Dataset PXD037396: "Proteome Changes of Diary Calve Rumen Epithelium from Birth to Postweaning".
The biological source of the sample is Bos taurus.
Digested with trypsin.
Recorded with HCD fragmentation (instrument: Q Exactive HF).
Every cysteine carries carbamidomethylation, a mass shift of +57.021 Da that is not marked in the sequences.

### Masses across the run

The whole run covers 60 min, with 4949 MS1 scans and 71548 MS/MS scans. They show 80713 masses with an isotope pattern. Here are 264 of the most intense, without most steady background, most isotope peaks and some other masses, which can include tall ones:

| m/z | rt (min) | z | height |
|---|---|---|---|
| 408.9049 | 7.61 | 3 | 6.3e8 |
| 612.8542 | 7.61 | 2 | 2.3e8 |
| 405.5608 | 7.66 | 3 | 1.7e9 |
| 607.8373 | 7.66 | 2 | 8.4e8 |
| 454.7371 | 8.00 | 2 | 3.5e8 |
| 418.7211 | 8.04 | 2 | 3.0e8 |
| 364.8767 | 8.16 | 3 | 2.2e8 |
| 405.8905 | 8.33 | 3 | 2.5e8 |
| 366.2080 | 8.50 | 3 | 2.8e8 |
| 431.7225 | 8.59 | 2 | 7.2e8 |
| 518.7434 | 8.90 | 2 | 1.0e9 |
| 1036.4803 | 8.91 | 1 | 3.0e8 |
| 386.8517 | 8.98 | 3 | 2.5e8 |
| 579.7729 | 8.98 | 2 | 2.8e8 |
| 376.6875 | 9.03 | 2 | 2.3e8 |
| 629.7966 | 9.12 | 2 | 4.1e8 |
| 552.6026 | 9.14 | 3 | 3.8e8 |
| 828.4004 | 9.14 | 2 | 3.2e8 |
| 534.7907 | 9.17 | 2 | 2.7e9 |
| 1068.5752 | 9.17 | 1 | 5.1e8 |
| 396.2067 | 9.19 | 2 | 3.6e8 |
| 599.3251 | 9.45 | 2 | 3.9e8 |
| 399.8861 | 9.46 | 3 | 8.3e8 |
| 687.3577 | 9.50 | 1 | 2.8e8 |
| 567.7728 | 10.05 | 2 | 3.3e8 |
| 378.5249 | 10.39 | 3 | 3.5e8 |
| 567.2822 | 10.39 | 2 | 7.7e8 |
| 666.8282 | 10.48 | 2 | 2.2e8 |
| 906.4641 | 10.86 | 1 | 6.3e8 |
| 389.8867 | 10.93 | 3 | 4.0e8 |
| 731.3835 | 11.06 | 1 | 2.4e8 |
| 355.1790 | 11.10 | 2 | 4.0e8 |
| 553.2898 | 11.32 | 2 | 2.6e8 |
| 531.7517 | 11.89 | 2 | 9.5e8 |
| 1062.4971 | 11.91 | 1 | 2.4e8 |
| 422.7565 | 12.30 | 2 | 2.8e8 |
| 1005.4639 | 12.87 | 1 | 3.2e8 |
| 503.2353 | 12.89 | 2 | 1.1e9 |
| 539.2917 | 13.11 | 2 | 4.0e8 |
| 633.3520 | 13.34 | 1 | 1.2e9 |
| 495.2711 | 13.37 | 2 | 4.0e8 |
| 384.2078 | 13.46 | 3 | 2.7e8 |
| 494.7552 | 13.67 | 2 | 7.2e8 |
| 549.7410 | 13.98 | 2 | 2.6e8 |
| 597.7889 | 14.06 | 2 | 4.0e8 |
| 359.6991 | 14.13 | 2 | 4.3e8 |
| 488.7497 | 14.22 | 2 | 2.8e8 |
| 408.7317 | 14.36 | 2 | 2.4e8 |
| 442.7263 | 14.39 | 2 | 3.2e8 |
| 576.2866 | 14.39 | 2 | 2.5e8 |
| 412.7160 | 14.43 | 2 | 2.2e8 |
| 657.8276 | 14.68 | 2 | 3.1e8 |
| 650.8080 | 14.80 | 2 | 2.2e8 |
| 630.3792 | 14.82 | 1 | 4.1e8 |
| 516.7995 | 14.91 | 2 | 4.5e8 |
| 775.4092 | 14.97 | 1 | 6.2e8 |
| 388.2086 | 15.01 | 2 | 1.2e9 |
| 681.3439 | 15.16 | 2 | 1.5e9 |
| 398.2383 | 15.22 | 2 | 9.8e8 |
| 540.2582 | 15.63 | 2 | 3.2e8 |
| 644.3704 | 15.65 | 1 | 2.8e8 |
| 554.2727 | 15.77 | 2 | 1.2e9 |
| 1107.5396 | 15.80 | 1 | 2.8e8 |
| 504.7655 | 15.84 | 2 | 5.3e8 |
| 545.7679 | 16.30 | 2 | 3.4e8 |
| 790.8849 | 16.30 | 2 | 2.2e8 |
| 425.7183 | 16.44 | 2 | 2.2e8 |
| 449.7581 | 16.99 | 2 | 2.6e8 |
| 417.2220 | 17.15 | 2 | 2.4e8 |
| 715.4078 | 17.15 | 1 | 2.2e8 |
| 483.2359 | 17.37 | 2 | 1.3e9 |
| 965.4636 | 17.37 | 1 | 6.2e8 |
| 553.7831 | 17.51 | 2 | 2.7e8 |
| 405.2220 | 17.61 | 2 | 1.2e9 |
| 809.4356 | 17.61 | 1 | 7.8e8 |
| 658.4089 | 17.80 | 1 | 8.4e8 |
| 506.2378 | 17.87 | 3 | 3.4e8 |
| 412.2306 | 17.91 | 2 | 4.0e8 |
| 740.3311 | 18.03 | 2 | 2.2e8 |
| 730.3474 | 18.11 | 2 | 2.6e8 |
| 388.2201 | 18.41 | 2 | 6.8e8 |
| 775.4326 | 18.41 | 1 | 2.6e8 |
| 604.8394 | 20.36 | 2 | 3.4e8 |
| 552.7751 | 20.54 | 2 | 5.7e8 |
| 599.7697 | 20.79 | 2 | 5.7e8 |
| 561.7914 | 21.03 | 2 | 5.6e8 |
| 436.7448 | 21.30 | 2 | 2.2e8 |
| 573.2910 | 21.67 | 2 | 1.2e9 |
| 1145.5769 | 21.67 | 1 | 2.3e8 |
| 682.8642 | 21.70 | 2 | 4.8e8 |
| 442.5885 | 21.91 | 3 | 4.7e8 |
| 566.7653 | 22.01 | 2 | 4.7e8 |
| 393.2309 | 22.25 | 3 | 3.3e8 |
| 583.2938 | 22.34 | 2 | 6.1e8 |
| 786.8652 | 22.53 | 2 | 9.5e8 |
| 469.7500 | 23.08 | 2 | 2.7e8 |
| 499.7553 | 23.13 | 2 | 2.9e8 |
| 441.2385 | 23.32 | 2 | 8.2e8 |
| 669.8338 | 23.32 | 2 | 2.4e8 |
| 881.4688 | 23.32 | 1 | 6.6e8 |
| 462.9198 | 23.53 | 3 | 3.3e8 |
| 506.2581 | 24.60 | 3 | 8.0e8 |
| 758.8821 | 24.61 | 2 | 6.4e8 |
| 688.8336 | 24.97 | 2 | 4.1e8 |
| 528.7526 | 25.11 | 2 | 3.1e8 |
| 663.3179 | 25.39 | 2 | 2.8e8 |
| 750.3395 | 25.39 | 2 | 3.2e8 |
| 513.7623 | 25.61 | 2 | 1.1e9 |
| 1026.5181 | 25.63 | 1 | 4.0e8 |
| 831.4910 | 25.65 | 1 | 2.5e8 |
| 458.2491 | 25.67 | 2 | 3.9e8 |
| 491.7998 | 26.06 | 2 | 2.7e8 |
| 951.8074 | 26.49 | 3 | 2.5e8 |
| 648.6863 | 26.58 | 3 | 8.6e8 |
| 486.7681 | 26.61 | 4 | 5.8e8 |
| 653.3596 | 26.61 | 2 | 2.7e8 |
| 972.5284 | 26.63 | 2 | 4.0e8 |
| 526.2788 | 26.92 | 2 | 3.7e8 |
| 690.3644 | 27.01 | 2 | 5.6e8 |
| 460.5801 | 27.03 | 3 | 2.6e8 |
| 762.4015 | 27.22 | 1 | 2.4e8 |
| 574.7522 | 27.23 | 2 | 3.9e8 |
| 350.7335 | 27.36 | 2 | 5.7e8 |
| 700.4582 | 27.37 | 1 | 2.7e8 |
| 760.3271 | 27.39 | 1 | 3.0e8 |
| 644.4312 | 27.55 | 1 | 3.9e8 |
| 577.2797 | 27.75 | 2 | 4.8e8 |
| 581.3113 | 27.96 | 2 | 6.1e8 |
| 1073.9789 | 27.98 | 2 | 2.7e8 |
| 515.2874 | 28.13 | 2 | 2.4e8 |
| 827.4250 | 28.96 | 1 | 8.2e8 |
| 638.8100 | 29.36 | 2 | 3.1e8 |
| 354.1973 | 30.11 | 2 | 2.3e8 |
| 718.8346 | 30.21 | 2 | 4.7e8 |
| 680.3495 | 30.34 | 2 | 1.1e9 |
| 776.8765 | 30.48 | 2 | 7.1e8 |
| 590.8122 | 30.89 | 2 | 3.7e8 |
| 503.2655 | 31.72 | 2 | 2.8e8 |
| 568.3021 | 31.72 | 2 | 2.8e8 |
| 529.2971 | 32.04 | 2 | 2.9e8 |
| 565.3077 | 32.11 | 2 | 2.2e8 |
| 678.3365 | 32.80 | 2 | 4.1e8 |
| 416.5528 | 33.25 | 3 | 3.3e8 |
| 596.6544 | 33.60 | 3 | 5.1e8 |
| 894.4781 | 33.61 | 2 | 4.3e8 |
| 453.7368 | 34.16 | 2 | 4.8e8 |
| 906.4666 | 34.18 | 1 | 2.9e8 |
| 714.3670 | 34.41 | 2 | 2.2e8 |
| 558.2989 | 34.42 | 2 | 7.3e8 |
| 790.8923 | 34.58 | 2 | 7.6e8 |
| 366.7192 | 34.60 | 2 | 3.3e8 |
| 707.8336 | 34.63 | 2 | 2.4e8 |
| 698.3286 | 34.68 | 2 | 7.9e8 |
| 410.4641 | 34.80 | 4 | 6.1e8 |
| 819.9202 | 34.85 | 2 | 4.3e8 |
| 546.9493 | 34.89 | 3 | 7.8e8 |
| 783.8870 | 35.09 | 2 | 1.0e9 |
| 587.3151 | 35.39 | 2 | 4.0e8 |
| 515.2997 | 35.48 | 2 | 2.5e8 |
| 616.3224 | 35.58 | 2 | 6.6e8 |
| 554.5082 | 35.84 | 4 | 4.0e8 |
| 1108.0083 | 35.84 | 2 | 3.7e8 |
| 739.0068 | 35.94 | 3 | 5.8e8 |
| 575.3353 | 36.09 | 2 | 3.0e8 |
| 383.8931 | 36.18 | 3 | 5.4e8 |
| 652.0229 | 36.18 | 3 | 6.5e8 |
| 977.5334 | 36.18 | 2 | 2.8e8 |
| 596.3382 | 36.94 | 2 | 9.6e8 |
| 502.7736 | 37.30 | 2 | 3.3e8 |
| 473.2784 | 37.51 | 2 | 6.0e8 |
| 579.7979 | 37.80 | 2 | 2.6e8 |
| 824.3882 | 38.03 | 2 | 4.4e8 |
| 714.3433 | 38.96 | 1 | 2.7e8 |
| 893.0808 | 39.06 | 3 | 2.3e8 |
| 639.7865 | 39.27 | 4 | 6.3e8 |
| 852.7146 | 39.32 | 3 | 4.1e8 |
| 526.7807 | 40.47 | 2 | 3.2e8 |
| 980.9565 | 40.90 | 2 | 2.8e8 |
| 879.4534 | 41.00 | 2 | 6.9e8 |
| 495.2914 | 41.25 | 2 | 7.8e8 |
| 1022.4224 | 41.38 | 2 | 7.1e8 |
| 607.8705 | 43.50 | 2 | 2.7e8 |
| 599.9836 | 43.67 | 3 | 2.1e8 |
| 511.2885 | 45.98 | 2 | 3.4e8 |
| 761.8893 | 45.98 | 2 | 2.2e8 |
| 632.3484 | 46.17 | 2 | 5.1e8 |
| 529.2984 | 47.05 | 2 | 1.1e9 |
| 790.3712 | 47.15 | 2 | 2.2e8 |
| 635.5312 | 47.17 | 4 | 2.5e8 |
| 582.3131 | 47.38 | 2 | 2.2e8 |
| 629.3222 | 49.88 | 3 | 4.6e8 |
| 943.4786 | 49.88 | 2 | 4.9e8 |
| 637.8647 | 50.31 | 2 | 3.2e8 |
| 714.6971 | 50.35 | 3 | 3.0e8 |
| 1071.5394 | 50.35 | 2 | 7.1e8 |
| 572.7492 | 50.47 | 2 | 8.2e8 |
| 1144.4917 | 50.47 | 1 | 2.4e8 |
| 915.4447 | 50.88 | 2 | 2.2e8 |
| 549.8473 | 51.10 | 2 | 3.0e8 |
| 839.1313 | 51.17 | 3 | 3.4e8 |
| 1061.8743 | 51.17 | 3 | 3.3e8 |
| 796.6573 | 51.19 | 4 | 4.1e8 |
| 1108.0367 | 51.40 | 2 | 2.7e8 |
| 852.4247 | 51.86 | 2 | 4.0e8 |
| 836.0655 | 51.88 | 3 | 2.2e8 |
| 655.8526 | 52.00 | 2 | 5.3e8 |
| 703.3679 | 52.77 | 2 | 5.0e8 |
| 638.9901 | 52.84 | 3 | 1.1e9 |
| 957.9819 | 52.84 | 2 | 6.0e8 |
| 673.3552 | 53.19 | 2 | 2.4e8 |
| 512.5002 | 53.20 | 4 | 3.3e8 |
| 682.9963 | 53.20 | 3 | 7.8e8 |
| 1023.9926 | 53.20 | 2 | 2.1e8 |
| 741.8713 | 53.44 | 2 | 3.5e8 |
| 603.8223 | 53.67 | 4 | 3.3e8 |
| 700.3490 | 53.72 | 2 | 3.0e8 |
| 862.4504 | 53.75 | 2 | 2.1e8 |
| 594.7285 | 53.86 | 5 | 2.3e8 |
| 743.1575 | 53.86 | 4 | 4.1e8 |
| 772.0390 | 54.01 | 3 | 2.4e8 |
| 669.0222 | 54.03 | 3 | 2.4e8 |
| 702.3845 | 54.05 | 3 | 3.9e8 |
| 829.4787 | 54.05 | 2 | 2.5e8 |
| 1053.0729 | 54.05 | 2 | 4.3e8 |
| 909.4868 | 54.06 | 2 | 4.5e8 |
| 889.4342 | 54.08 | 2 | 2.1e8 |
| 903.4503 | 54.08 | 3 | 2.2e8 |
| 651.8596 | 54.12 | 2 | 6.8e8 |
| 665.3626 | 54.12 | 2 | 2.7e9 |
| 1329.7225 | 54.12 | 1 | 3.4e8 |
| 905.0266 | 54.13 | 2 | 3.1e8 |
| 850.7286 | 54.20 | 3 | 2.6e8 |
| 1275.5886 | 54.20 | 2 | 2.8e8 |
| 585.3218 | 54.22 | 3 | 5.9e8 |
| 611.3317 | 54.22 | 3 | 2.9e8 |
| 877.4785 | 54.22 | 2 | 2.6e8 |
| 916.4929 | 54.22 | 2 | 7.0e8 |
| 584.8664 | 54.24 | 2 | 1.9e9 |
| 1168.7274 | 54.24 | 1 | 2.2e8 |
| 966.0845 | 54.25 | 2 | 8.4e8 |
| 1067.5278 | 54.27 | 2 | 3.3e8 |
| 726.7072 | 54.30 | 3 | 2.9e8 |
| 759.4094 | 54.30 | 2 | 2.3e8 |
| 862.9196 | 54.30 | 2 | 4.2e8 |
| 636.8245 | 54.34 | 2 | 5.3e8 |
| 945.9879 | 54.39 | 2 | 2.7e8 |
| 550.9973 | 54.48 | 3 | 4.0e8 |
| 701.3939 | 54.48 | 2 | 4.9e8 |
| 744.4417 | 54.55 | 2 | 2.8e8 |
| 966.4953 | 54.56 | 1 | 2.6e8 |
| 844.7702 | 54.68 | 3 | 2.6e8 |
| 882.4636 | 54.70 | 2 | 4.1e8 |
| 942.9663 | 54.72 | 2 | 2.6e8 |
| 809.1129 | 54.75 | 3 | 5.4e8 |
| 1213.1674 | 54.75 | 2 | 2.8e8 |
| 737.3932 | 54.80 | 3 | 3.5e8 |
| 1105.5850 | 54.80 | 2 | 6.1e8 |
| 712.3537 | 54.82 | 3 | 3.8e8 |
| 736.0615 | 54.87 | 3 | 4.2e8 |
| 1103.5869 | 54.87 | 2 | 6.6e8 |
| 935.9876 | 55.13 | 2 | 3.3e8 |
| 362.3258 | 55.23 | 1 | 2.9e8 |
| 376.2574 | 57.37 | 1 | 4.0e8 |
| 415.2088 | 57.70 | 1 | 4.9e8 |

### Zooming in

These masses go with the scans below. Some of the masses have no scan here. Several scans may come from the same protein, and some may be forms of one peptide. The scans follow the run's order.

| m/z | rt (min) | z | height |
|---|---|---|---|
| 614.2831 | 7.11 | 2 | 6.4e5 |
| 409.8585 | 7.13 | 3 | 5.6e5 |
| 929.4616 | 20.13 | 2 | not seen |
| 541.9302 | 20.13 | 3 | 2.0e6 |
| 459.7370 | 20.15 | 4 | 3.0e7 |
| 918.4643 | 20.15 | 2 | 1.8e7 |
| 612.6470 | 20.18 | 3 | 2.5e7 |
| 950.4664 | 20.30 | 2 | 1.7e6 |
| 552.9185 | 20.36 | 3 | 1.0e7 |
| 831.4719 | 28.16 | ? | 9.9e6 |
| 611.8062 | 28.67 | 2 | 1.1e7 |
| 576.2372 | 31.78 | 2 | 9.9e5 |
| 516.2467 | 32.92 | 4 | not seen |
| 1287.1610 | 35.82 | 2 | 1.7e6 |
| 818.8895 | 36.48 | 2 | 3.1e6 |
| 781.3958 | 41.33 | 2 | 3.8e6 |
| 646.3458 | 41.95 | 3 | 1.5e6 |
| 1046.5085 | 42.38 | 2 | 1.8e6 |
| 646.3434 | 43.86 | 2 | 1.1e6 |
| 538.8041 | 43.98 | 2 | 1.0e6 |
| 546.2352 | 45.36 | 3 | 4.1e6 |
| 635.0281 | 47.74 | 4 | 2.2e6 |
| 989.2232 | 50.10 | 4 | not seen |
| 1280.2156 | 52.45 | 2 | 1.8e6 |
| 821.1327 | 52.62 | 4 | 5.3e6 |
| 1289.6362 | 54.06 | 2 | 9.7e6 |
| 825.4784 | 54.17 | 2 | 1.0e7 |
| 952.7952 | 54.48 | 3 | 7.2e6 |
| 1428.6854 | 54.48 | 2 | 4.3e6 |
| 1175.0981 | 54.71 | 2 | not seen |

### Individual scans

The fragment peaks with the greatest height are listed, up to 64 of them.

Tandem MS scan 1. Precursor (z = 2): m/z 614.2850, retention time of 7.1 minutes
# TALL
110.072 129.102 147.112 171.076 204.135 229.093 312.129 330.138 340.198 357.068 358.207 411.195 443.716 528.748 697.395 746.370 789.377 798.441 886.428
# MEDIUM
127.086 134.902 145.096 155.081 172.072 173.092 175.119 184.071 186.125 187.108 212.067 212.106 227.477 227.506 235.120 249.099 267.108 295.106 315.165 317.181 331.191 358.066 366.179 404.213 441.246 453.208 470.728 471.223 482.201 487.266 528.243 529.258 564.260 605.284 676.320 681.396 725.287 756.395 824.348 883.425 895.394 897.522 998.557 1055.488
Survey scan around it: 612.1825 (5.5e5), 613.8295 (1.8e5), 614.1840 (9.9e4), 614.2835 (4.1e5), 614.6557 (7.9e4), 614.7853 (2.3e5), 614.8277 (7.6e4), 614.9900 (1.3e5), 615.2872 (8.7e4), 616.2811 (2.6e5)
Annotation:
204.135 y2+
110.072 imm H
129.102 y1-H2O+
746.370 y8+
147.112 y1+
186.125 y2-H2O+
725.287 b8+
824.348 b9+
895.394 b10+
528.243 y11++
315.165 y3-H2O+
404.213 y4+
470.728 y10++
1055.488 y11+
173.092 b2+
605.284 parent-H2O++
482.201 b5+
883.425 y9+
155.081 b2-H2O+
187.108 y2-NH3+
145.096 a2+
Match: TAN(deam)GHGGEVAEGK (prob. 98%)

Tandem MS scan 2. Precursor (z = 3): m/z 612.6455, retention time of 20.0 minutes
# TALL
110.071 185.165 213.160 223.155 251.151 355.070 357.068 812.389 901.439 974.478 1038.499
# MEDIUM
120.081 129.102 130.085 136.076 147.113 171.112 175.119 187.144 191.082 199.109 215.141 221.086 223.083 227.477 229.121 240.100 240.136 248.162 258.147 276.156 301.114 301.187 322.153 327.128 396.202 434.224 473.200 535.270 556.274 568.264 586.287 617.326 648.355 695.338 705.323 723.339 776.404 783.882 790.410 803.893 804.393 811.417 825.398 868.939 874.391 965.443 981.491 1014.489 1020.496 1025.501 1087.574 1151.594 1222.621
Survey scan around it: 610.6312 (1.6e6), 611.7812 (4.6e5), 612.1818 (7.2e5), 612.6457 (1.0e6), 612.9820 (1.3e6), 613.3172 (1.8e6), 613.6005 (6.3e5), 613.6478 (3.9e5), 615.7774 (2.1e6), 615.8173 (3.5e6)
Annotation:
185.165 a2+
901.439 y7+
223.155 int(LH-CO)
110.071 imm H
812.389 y14++
251.151 int(LH)
213.160 b2+
1038.499 y8+
147.113 y1+
129.102 y1-H2O+
568.264 y4+
705.323 y5+
136.076 imm Y
171.112 int(LG)
276.156 y2+
868.939 y15++
258.147 y2-H2O+
804.393 y6+
1020.496 y8-H2O+
1151.594 y9+
1222.621 y10+
783.882 y13++
803.893 y14-NH3++
130.085 y1-NH3+
Match: VLGSQEALHPVHYEEK (prob. 99%)

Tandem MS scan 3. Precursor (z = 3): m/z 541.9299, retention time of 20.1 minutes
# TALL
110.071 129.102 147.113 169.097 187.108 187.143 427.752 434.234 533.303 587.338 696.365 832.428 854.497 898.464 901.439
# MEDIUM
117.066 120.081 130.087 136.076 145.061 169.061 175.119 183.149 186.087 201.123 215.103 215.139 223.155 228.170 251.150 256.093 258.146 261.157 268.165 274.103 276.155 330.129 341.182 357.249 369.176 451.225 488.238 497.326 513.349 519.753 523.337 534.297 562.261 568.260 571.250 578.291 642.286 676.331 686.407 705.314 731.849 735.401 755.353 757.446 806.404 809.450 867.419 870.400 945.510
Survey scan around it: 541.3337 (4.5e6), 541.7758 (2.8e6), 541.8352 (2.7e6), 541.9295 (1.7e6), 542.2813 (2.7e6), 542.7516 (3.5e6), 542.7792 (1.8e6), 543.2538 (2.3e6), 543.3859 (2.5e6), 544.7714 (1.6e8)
Relative to scan 2, this peptide measures about 212.15 Da lighter. Shared peaks include scan 2's y1+, y2+, y4+, y5+ and y7+.
Annotation:
129.102 y1-H2O+
110.071 imm H
901.439 y7+
147.113 y1+
136.076 imm Y
258.146 y2-H2O+
705.314 y5+
256.093 b3-NH3+
519.753 y8++
451.225 y7++
145.061 b2+
731.849 y12-NH3++
117.066 a2+
568.260 y4+
676.331 y11++
130.087 y1-NH3+
276.155 y2+
Match: GSQEALHPVHYEEK (prob. 99%)

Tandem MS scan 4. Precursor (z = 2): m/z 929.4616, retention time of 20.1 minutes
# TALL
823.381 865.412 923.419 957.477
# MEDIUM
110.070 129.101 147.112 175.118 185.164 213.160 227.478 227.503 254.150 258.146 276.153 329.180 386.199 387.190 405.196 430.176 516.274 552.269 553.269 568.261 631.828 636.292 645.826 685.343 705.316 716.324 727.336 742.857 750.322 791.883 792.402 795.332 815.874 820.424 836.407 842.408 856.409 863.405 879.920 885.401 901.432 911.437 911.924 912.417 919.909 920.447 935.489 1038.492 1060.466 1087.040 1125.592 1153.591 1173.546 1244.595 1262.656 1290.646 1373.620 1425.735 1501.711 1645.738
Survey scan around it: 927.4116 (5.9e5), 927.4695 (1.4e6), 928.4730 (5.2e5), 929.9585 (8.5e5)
Annotation: none made
Match: unknown

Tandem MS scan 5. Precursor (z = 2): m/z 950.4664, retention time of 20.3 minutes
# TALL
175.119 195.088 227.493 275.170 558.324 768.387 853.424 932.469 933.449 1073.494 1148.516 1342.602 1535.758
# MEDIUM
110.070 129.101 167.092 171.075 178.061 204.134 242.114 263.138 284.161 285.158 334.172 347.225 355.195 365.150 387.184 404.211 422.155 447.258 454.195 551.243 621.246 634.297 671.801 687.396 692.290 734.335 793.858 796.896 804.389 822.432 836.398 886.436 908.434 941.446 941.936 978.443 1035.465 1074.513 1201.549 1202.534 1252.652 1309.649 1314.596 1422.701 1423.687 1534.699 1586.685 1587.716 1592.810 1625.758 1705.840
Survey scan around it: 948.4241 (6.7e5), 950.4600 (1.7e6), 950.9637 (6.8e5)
Annotation:
768.387 y16++
853.424 y18++
558.324 y6+
195.088 b2+
1342.602 b14+
275.170 y3+
1535.758 y16+
1705.840 y18+
171.075 int(P(ox)G)
204.134 y2+
1252.652 y13+
1422.701 y15+
941.936 parent-NH3++
167.092 a2+
796.896 y17++
129.101 y1-H2O+
284.161 int(GLP(ox))
1592.810 y17+
365.150 b4+
551.243 int(P(ox)GP(ox)P(ox)GP)
110.070 imm H
941.446 parent-H2O++
671.801 b14++
454.195 int(P(ox)GP(ox)P(ox)G)
1625.758 b17+
355.195 int(P(ox)GLA)
Match: GHP(ox)GP(ox)P(ox)GPP(ox)GEQGLP(ox)GLAGK (prob. 35%)

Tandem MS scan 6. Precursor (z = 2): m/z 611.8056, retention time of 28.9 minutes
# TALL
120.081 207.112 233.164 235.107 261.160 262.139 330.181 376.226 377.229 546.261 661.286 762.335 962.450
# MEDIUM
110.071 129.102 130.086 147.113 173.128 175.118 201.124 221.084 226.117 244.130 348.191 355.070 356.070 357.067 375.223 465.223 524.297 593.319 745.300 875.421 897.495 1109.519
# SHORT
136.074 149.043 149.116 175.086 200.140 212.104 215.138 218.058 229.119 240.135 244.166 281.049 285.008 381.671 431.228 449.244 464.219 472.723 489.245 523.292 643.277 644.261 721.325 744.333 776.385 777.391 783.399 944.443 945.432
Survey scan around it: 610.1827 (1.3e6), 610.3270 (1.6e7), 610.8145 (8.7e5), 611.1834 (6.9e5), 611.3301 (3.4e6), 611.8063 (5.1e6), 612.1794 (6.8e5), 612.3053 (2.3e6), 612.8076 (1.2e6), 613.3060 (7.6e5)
Annotation:
962.450 y9+
762.335 y7+
233.164 a2+
546.261 y5+
235.107 int(FS)
661.286 y6+
207.112 int(FS-CO)
261.160 b2+
330.181 b3-H2O+
120.081 imm F
348.191 b3+
875.421 y8+
1109.519 y10+
175.118 y1+
173.128 int(SI-CO)
201.124 int(SI)
644.261 y6-NH3+
945.432 y9-NH3+
215.138 int(IT)
944.443 y9-H2O+
472.723 y9-H2O++
489.245 y4+
643.277 y6-H2O+
381.671 y7++
Match: IFSITN(deam)GGQER (prob. 99%)

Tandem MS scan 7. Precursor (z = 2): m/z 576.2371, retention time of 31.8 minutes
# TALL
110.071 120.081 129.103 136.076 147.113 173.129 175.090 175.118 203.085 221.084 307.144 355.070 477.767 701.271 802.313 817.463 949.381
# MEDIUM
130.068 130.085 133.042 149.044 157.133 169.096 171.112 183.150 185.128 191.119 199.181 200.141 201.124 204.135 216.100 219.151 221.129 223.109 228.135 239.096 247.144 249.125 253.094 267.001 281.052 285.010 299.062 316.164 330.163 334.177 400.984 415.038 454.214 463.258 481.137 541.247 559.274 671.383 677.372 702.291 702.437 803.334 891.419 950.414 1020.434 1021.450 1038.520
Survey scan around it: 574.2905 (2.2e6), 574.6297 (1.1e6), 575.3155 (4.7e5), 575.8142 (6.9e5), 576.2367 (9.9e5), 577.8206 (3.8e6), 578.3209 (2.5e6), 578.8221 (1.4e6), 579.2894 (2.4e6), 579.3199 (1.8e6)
Annotation:
175.090 a2+
120.081 imm F
203.085 b2+
147.113 y1+
129.103 y1-H2O+
802.313 y6+
307.144 y2+
949.381 y7+
701.271 y5+
541.247 y4+
1020.434 y8+
454.214 y3+
130.085 y1-NH3+
133.042 imm C(cam)
Match: MAFTCSFCK (prob. 99%)

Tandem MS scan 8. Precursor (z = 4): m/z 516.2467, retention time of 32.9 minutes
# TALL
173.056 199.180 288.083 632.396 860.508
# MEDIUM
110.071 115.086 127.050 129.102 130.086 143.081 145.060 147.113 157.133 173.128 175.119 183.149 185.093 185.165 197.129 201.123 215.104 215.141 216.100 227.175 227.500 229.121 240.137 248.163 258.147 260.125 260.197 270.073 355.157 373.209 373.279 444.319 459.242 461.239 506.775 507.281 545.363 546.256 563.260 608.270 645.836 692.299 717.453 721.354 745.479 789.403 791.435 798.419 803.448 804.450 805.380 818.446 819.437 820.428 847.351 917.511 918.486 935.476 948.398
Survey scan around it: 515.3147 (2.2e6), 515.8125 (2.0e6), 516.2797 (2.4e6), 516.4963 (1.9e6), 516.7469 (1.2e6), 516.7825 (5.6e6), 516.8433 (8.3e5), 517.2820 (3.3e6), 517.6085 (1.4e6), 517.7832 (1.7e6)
Annotation:
199.180 a2+
227.175 b2+
147.113 y1+
129.102 y1-H2O+
948.398 y8+
110.071 imm H
608.270 y11-H2O++
130.086 y1-NH3+
546.256 y4+
847.351 y7+
Match: IIEKDVMEGVTADDHMMK (prob. 90%)

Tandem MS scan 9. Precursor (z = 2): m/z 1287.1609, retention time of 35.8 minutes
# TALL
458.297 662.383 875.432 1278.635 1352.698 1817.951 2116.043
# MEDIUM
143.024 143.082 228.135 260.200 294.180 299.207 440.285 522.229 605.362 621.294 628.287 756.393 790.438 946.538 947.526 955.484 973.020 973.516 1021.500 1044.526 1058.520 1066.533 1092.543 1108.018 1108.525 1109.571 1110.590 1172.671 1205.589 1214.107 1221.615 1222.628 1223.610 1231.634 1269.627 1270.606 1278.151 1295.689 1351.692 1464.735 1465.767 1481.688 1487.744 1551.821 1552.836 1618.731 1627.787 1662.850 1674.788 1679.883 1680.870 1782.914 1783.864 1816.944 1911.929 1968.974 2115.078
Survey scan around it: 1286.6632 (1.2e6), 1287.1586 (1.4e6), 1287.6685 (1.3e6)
Annotation:
458.297 y4+
1278.635 b13+
875.432 b9-H2O+
2116.043 b21+
1817.951 y17+
662.383 y6+
1352.698 y13+
1278.151 parent-H2O++
1021.500 b10+
1058.520 b21++
1222.628 b12+ iso1
973.516 y18++
1680.870 y16+
628.287 b7+
790.438 y7+
1464.735 b15+
946.538 y9+
1221.615 b12+
1108.525 b11+
228.135 b3+
1783.864 b18+
1066.533 y20++
1911.929 b19+
1205.589 b24-NH3++
605.362 y5+
440.285 y4-H2O+
1465.767 y14+
1662.850 y16-H2O+
756.393 b8+
2115.078 y20-NH3+
1627.787 b16+
1214.107 b24++
260.200 y2+
1968.974 b20+
Match: VGAVDADKHQSLGGQ(deam)YGVQGFPTIK (prob. 85%)

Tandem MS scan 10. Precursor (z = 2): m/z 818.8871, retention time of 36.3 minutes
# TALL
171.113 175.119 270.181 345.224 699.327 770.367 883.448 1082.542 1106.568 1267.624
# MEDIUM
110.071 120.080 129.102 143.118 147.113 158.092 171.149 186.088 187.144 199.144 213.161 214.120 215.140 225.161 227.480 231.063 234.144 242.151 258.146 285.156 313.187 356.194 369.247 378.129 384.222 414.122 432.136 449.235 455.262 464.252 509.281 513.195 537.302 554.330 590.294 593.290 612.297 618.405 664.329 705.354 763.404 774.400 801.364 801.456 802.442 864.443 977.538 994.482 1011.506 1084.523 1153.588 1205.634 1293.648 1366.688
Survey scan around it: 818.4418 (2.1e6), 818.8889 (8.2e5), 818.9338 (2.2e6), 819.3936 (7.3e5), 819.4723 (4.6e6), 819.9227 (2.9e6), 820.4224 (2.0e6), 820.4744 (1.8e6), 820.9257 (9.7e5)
Annotation:
1106.568 y10+
864.443 y8+
464.252 y4+
414.122 b4-H2O+
147.113 y1+
664.329 y6+
977.538 y9+
129.102 y1-H2O+
593.290 y5+
1205.634 y11+
432.136 b4+
513.195 b5-H2O+
763.404 y7+
231.063 b2+
Match: DDNSVELTVAEGPYK (prob. 99%)

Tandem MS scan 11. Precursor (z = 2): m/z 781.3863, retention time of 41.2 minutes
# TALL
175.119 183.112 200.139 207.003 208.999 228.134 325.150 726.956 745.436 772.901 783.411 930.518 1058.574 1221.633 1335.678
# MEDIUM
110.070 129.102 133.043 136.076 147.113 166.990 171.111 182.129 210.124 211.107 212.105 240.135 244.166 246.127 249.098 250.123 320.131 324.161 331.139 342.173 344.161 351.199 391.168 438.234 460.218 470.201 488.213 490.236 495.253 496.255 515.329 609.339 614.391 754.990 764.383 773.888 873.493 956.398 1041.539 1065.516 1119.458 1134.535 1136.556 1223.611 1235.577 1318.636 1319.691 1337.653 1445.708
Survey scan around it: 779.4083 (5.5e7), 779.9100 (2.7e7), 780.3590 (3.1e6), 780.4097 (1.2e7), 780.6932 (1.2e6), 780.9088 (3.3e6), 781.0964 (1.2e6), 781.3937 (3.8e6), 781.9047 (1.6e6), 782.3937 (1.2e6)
Annotation:
175.119 y1+
183.112 a2+
325.150 b3+
136.076 imm Y
515.329 y4+
488.213 b4+
470.201 b4-H2O+
211.107 b2+
460.218 a4+
Match: (pyro)-QVNYQGQM(ox)VNLIR (prob. 90%)

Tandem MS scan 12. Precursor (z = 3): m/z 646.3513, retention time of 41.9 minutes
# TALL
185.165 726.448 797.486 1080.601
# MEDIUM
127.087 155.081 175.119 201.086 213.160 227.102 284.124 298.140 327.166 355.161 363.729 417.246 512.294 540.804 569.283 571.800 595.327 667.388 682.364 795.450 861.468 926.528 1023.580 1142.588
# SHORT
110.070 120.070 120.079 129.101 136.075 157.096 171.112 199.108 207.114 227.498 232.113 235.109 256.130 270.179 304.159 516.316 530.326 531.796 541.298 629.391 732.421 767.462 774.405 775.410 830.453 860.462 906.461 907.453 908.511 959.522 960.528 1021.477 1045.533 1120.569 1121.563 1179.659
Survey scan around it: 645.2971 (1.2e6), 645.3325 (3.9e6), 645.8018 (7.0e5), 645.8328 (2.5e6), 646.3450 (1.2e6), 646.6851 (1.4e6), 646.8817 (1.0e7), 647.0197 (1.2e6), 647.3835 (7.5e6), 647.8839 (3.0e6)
Annotation:
175.119 y1+
682.364 b5+
1142.588 y9+
795.450 b6+
569.283 b4+
667.388 y5+
571.800 y9++
830.453 y6+
1045.533 y8+
530.326 y4+
110.070 imm H
136.075 imm Y
Match: REPWLLPSQYHEIIR (prob. 90%)

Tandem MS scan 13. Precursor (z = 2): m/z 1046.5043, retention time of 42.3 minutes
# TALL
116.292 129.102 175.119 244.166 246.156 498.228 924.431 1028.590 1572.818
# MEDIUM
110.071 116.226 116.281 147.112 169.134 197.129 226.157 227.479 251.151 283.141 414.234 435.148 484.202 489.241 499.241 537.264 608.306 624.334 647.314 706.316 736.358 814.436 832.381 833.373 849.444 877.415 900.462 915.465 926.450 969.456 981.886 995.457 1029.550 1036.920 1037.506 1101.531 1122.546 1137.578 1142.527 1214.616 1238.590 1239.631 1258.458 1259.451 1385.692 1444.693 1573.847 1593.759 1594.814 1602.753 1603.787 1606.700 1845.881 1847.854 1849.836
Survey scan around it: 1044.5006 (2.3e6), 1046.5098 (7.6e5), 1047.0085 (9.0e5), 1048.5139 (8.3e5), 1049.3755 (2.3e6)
Annotation:
244.166 y2+
924.431 b15++
129.102 y1-H2O+
1847.854 b15+
1849.836 y15+
1037.506 parent-NH3++
1238.590 y10+
226.157 y2-H2O+
877.415 y7+
147.112 y1+
1385.692 y11+
1214.616 b10+
1101.531 b9+
1137.578 y9+
647.314 y5+
1444.693 b12+
414.234 b4+
Match: KIGDEYFTFITECKDPK selected as M+1 (prob. 99%)

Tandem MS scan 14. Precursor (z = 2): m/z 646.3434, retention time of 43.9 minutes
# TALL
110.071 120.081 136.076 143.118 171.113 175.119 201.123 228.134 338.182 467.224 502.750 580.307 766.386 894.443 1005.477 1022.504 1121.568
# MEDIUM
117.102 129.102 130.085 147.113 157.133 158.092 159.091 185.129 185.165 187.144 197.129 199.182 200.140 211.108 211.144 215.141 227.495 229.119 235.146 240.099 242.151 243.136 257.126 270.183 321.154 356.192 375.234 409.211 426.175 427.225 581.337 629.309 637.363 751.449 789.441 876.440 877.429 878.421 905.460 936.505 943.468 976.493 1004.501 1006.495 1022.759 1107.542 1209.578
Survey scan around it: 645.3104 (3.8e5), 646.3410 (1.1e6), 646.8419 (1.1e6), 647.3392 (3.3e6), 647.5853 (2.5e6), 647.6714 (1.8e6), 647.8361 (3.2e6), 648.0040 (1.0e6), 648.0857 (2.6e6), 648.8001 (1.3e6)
Annotation:
894.443 y6+
171.113 b2+
1022.504 y7+
766.386 y5+
143.118 a2+
1121.568 y8+
338.182 y2+
175.119 y1+
136.076 imm Y
228.134 int(VQ)
580.307 y4+
1005.477 y7-NH3+
502.750 y7-H2O++
467.224 y3+
159.091 imm W
257.126 int(QQ)
270.183 b3+
215.141 int(LE-CO)
200.140 int(VQ-CO)
243.136 int(LE)
876.440 y6-H2O+
158.092 y1-NH3+
1004.501 y7-H2O+
356.192 int(VQQ)
321.154 y2-NH3+
Match: AVVQQWLEYR (prob. 99%)

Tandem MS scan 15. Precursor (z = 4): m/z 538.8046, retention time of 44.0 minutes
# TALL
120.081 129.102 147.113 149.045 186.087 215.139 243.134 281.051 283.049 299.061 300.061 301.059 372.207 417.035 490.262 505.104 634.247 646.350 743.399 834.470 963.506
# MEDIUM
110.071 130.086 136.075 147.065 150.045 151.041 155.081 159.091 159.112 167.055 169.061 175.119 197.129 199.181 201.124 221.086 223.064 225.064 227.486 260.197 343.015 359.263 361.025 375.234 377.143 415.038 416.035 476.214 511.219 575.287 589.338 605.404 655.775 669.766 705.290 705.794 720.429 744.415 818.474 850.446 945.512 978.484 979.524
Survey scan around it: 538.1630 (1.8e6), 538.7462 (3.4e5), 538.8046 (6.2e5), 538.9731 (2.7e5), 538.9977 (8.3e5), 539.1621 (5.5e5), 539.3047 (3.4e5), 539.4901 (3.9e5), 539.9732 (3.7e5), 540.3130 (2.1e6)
Annotation: none made
Match: not identified

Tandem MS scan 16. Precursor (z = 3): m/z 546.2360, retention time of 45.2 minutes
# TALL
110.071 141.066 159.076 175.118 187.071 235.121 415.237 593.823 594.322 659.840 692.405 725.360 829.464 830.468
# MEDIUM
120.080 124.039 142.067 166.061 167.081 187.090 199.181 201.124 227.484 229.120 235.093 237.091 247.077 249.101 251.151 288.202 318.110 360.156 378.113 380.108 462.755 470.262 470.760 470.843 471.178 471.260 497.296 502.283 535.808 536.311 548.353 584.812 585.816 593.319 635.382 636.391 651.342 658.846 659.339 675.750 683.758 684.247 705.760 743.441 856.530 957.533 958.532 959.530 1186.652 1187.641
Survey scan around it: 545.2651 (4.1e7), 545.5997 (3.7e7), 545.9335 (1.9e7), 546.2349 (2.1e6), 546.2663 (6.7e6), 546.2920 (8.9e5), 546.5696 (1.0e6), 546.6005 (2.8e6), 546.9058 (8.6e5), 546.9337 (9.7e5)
Annotation: none made
Match: none found

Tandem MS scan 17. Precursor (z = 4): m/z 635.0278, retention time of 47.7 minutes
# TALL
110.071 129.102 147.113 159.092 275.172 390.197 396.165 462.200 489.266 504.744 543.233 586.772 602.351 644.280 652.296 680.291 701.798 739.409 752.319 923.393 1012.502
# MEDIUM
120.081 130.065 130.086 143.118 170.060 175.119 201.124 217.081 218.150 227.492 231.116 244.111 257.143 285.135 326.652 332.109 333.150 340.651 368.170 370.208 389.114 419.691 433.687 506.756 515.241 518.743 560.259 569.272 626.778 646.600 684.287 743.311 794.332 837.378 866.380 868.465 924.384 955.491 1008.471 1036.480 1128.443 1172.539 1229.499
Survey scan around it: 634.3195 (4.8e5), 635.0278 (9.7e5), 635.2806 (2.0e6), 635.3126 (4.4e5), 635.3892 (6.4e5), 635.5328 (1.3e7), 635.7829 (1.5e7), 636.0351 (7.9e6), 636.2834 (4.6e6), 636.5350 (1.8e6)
Annotation:
159.092 imm W
462.200 b7++
680.291 b5+
110.071 imm H
923.393 b7+
396.165 b3+
652.296 a5+
543.233 b4+
866.380 b6+
433.687 b6++
368.170 a3+
515.241 a4+
120.081 imm F
244.111 y4-NH3++
340.651 b5++
175.119 y1+
Match: (pyro)-QFHFHWGAVNEWGSEHTVDDR (prob. 80%)

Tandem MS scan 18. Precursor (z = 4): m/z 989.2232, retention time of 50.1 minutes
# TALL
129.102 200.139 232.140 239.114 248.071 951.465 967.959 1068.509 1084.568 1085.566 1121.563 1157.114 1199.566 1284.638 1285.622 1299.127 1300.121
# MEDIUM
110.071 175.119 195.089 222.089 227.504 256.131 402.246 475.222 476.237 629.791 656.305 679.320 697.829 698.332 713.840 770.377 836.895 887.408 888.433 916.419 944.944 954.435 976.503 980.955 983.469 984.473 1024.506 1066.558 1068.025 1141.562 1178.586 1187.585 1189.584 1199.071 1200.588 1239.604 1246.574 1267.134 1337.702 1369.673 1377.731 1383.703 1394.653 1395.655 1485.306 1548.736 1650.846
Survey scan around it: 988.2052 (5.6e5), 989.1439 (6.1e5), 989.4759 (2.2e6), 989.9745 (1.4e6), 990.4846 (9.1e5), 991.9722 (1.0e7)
Annotation:
951.465 y8+
239.114 b2+
967.959 y17++
1284.638 y11+
1199.566 y21++ iso1
1121.563 y10+
1299.127 y23++
110.071 imm H
836.895 b16++
1141.562 y20++
1199.071 y21++
1024.506 y18++
1383.703 y12+
1068.025 y19++
476.237 y8++
656.305 b6+
679.320 b13++
629.791 b12++
402.246 y3+
256.131 int(GPT)
916.419 b8+
770.377 b15-H2O++
944.944 b18-H2O++
713.840 b14-H2O++
175.119 y1+
Match: THSDSKPYGPTSVSLDFSLPGMEHVYGIPEHADNLR (prob. 90%)

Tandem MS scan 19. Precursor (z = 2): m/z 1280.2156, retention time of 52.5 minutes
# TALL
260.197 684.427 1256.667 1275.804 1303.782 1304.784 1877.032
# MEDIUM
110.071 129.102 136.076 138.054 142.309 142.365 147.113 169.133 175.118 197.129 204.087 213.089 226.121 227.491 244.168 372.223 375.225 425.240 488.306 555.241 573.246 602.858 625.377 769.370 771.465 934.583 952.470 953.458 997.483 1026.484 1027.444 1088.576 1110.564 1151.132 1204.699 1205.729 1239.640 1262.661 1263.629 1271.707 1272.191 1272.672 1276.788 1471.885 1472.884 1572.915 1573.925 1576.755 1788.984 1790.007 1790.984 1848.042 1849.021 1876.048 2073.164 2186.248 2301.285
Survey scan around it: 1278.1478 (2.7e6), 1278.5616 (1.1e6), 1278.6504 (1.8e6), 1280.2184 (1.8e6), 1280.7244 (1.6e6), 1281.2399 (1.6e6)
Annotation:
1304.784 b14+ iso1
1303.782 b14+
1256.667 y12+
260.197 y2+
684.427 y6+
488.306 y4+
771.465 y7+
425.240 int(PVLD)
375.225 y3+
1876.048 b20+
1271.707 parent-NH3++
129.102 a2+
1788.984 b19+
625.377 b7+
1204.699 b13+
147.113 y1+
1472.884 b16+ iso1
2073.164 y20-H2O+
2186.248 y21-H2O+
602.858 b13++
934.583 b10+
169.133 int(VP-CO)
1088.576 y10+
1573.925 b17+ iso1
1239.640 y12-NH3+
1471.885 b16+
1572.915 b17+
197.129 int(VP)
Match: GVAGALRPLVQAAVPATSESPVLDLK (prob. 90%)

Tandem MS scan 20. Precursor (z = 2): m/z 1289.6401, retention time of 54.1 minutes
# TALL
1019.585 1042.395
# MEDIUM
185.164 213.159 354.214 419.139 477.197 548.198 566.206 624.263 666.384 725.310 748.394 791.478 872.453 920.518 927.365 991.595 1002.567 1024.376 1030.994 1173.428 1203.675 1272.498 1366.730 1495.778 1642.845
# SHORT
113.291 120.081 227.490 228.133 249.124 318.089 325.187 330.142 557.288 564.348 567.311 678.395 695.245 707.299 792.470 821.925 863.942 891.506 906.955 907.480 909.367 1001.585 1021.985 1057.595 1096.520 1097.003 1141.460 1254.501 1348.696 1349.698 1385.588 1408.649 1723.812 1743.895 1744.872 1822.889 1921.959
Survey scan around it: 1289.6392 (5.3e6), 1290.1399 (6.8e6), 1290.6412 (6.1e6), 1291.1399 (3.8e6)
Annotation:
1019.585 b10+
1495.778 b14+
477.197 int(PSYE)
920.518 b9+
1366.730 b13+
1642.845 b15+
419.139 int(TSDD)
748.394 b14++
991.595 a10+
1030.994 b19++
624.263 int(PSYEF)
213.159 int(VI)
354.214 b4+
1203.675 b12+
791.478 b8+
872.453 b16++
725.310 int(PSYEFT)
666.384 int(PLNLEV)
1002.567 b10-NH3+
185.164 int(VI-CO)
1349.698 b13-NH3+
1743.895 b16+
821.925 b15++
567.311 int(PLNLE)
564.348 b6+
120.081 imm F
1021.985 b19-H2O++
228.133 int(LN)
678.395 b7+
249.124 int(FT)
906.955 b17-H2O++
325.187 int(PLN)
863.942 b16-NH3++
1096.520 b20++
1001.585 b10-H2O+
Match: KGPAPLNLEVPSYEFTSDDMVIVG (prob. 99%)

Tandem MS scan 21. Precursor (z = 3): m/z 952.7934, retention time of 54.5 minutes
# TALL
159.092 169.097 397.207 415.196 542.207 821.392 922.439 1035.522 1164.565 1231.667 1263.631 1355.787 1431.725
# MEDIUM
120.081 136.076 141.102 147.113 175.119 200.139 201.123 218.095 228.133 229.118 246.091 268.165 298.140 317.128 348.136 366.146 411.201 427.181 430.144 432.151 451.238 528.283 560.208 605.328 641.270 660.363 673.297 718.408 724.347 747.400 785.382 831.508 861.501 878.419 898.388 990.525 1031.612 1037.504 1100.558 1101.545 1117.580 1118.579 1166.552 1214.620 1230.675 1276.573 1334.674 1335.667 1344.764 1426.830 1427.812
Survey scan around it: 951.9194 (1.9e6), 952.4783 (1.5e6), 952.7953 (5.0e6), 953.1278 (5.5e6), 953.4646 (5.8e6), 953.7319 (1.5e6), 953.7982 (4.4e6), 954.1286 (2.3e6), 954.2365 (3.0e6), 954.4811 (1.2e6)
Annotation:
821.392 y6+
1431.725 y12+
159.092 imm W
922.439 y7+
1164.565 y9+
415.196 b3+
1035.522 y8+
169.097 int(PA)
542.207 int(PEAED)
1263.631 y10+
397.207 int(PAVE)
268.165 int(VPA)
785.382 b6+
201.123 a2+
175.119 y1+
528.283 b4+
120.081 imm F
229.118 b2+
1335.667 y11+ iso1
1334.674 y11+
427.181 int(EPEA)
298.140 int(PEA)
141.102 int(PA-CO)
411.201 y6++
724.347 y5+
Match: DIWIQEPEAEDVPAVEITPSFWER (prob. 99%)

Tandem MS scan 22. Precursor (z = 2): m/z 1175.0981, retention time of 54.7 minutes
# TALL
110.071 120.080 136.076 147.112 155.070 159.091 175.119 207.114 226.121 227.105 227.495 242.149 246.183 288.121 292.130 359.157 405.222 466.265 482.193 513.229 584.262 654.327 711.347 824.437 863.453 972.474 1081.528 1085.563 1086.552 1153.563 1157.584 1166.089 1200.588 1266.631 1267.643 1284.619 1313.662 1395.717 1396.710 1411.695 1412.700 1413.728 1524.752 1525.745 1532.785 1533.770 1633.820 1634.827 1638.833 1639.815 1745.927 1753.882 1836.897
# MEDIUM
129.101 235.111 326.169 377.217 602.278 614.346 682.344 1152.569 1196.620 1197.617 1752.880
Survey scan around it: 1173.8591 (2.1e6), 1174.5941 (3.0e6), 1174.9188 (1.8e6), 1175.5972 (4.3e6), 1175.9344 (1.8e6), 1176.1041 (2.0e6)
Annotation:
242.149 b2+
1267.643 y10-H2O+ iso1
175.119 y1+
110.071 imm H
1836.897 y15+
1266.631 y10-H2O+
1166.089 parent-H2O++
1284.619 y10+
1197.617 y9+
Match: QLDRPERGLSEREQLEHTR (prob. 25%) / LQASITDSQ(deam)ALEEVFQAIEQK (prob. 15%) / LQASITDSQALEEVFQAIEQK selected as M+1 (prob. 10%)

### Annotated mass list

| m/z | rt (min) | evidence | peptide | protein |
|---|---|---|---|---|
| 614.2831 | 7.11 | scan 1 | TAN(deam)GHGGEVAEGK | TRIM29 |
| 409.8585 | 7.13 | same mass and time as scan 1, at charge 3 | TAN(deam)GHGGEVAEGK | TRIM29 |
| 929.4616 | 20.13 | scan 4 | unassigned | - |
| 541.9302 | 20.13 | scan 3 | GSQEALHPVHYEEK | MAOA (or a close relative) |
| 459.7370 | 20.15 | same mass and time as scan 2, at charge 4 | VLGSQEALHPVHYEEK | MAOA (or a close relative) |
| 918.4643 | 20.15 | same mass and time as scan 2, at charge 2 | VLGSQEALHPVHYEEK | MAOA (or a close relative) |
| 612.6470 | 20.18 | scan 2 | VLGSQEALHPVHYEEK | MAOA (or a close relative) |
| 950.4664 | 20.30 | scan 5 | GHP(ox)GP(ox)P(ox)GPP(ox)GEQGLP(ox)GLAGK (only a guess) | COL5A1, if the peptide is right |
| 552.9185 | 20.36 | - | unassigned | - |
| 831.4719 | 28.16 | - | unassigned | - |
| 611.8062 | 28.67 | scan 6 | IFSITN(deam)GGQER | MAOA |
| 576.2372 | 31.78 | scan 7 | MAFTCSFCK | ZNF326 |
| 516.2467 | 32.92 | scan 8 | IIEKDVMEGVTADDHMMK | ZNF326 |
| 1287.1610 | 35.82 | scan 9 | VGAVDADKHQSLGGQ(deam)YGVQGFPTIK | PDIA6 |
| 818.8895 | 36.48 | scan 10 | DDNSVELTVAEGPYK | GANAB |
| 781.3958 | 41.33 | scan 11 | (pyro)-QVNYQGQM(ox)VNLIR | CAPN1 |
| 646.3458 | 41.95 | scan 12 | REPWLLPSQYHEIIR | GANAB |
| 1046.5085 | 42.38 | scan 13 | KIGDEYFTFITECKDPK selected as M+1 | CCT3 |
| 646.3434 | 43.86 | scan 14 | AVVQQWLEYR | EEF1E1 |
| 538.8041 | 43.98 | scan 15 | unassigned | - |
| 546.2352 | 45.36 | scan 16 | unassigned | - |
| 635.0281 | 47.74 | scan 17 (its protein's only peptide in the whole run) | (pyro)-QFHFHWGAVNEWGSEHTVDDR (uncertain) | CA5A, if the peptide is right (rests on one peptide) |
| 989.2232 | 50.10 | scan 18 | THSDSKPYGPTSVSLDFSLPGMEHVYGIPEHADNLR | GANAB |
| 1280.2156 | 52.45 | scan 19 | GVAGALRPLVQAAVPATSESPVLDLK | UQCRFS1 |
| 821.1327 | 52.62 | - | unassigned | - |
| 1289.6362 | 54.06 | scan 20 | KGPAPLNLEVPSYEFTSDDMVIVG | UQCRFS1 |
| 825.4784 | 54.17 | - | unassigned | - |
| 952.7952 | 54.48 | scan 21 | DIWIQEPEAEDVPAVEITPSFWER | MAOA |
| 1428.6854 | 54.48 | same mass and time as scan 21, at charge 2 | DIWIQEPEAEDVPAVEITPSFWER | MAOA |
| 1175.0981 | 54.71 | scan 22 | QLDRPERGLSEREQLEHTR (only a guess) | - |

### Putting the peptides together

- Scans 2, 3, 6 and 21: 4 peptides of Amine oxidase [flavin-containing] A (MAOA, P21398). These scans cover residues 207-217, 380-395 and 470-493 of its 527 residues. 2 of the peptides could also come from a close relative.
- Scans 7 and 8: 2 peptides of DBIRD complex subunit ZNF326 (ZNF326, F1MJM0). These scans cover residues 310-318 and 384-401 of its 579 residues.
- Scans 10, 12 and 18: 3 peptides of Neutral alpha-glucosidase AB (GANAB, F1N6Y1). These scans cover residues 134-148, 254-289 and 706-720 of its 966 residues.
- Scans 19 and 20: 2 peptides of Cytochrome b-c1 complex subunit Rieske, mitochondrial (UQCRFS1, P13272). These scans cover residues 21-46 and 251-274 of its 274 residues.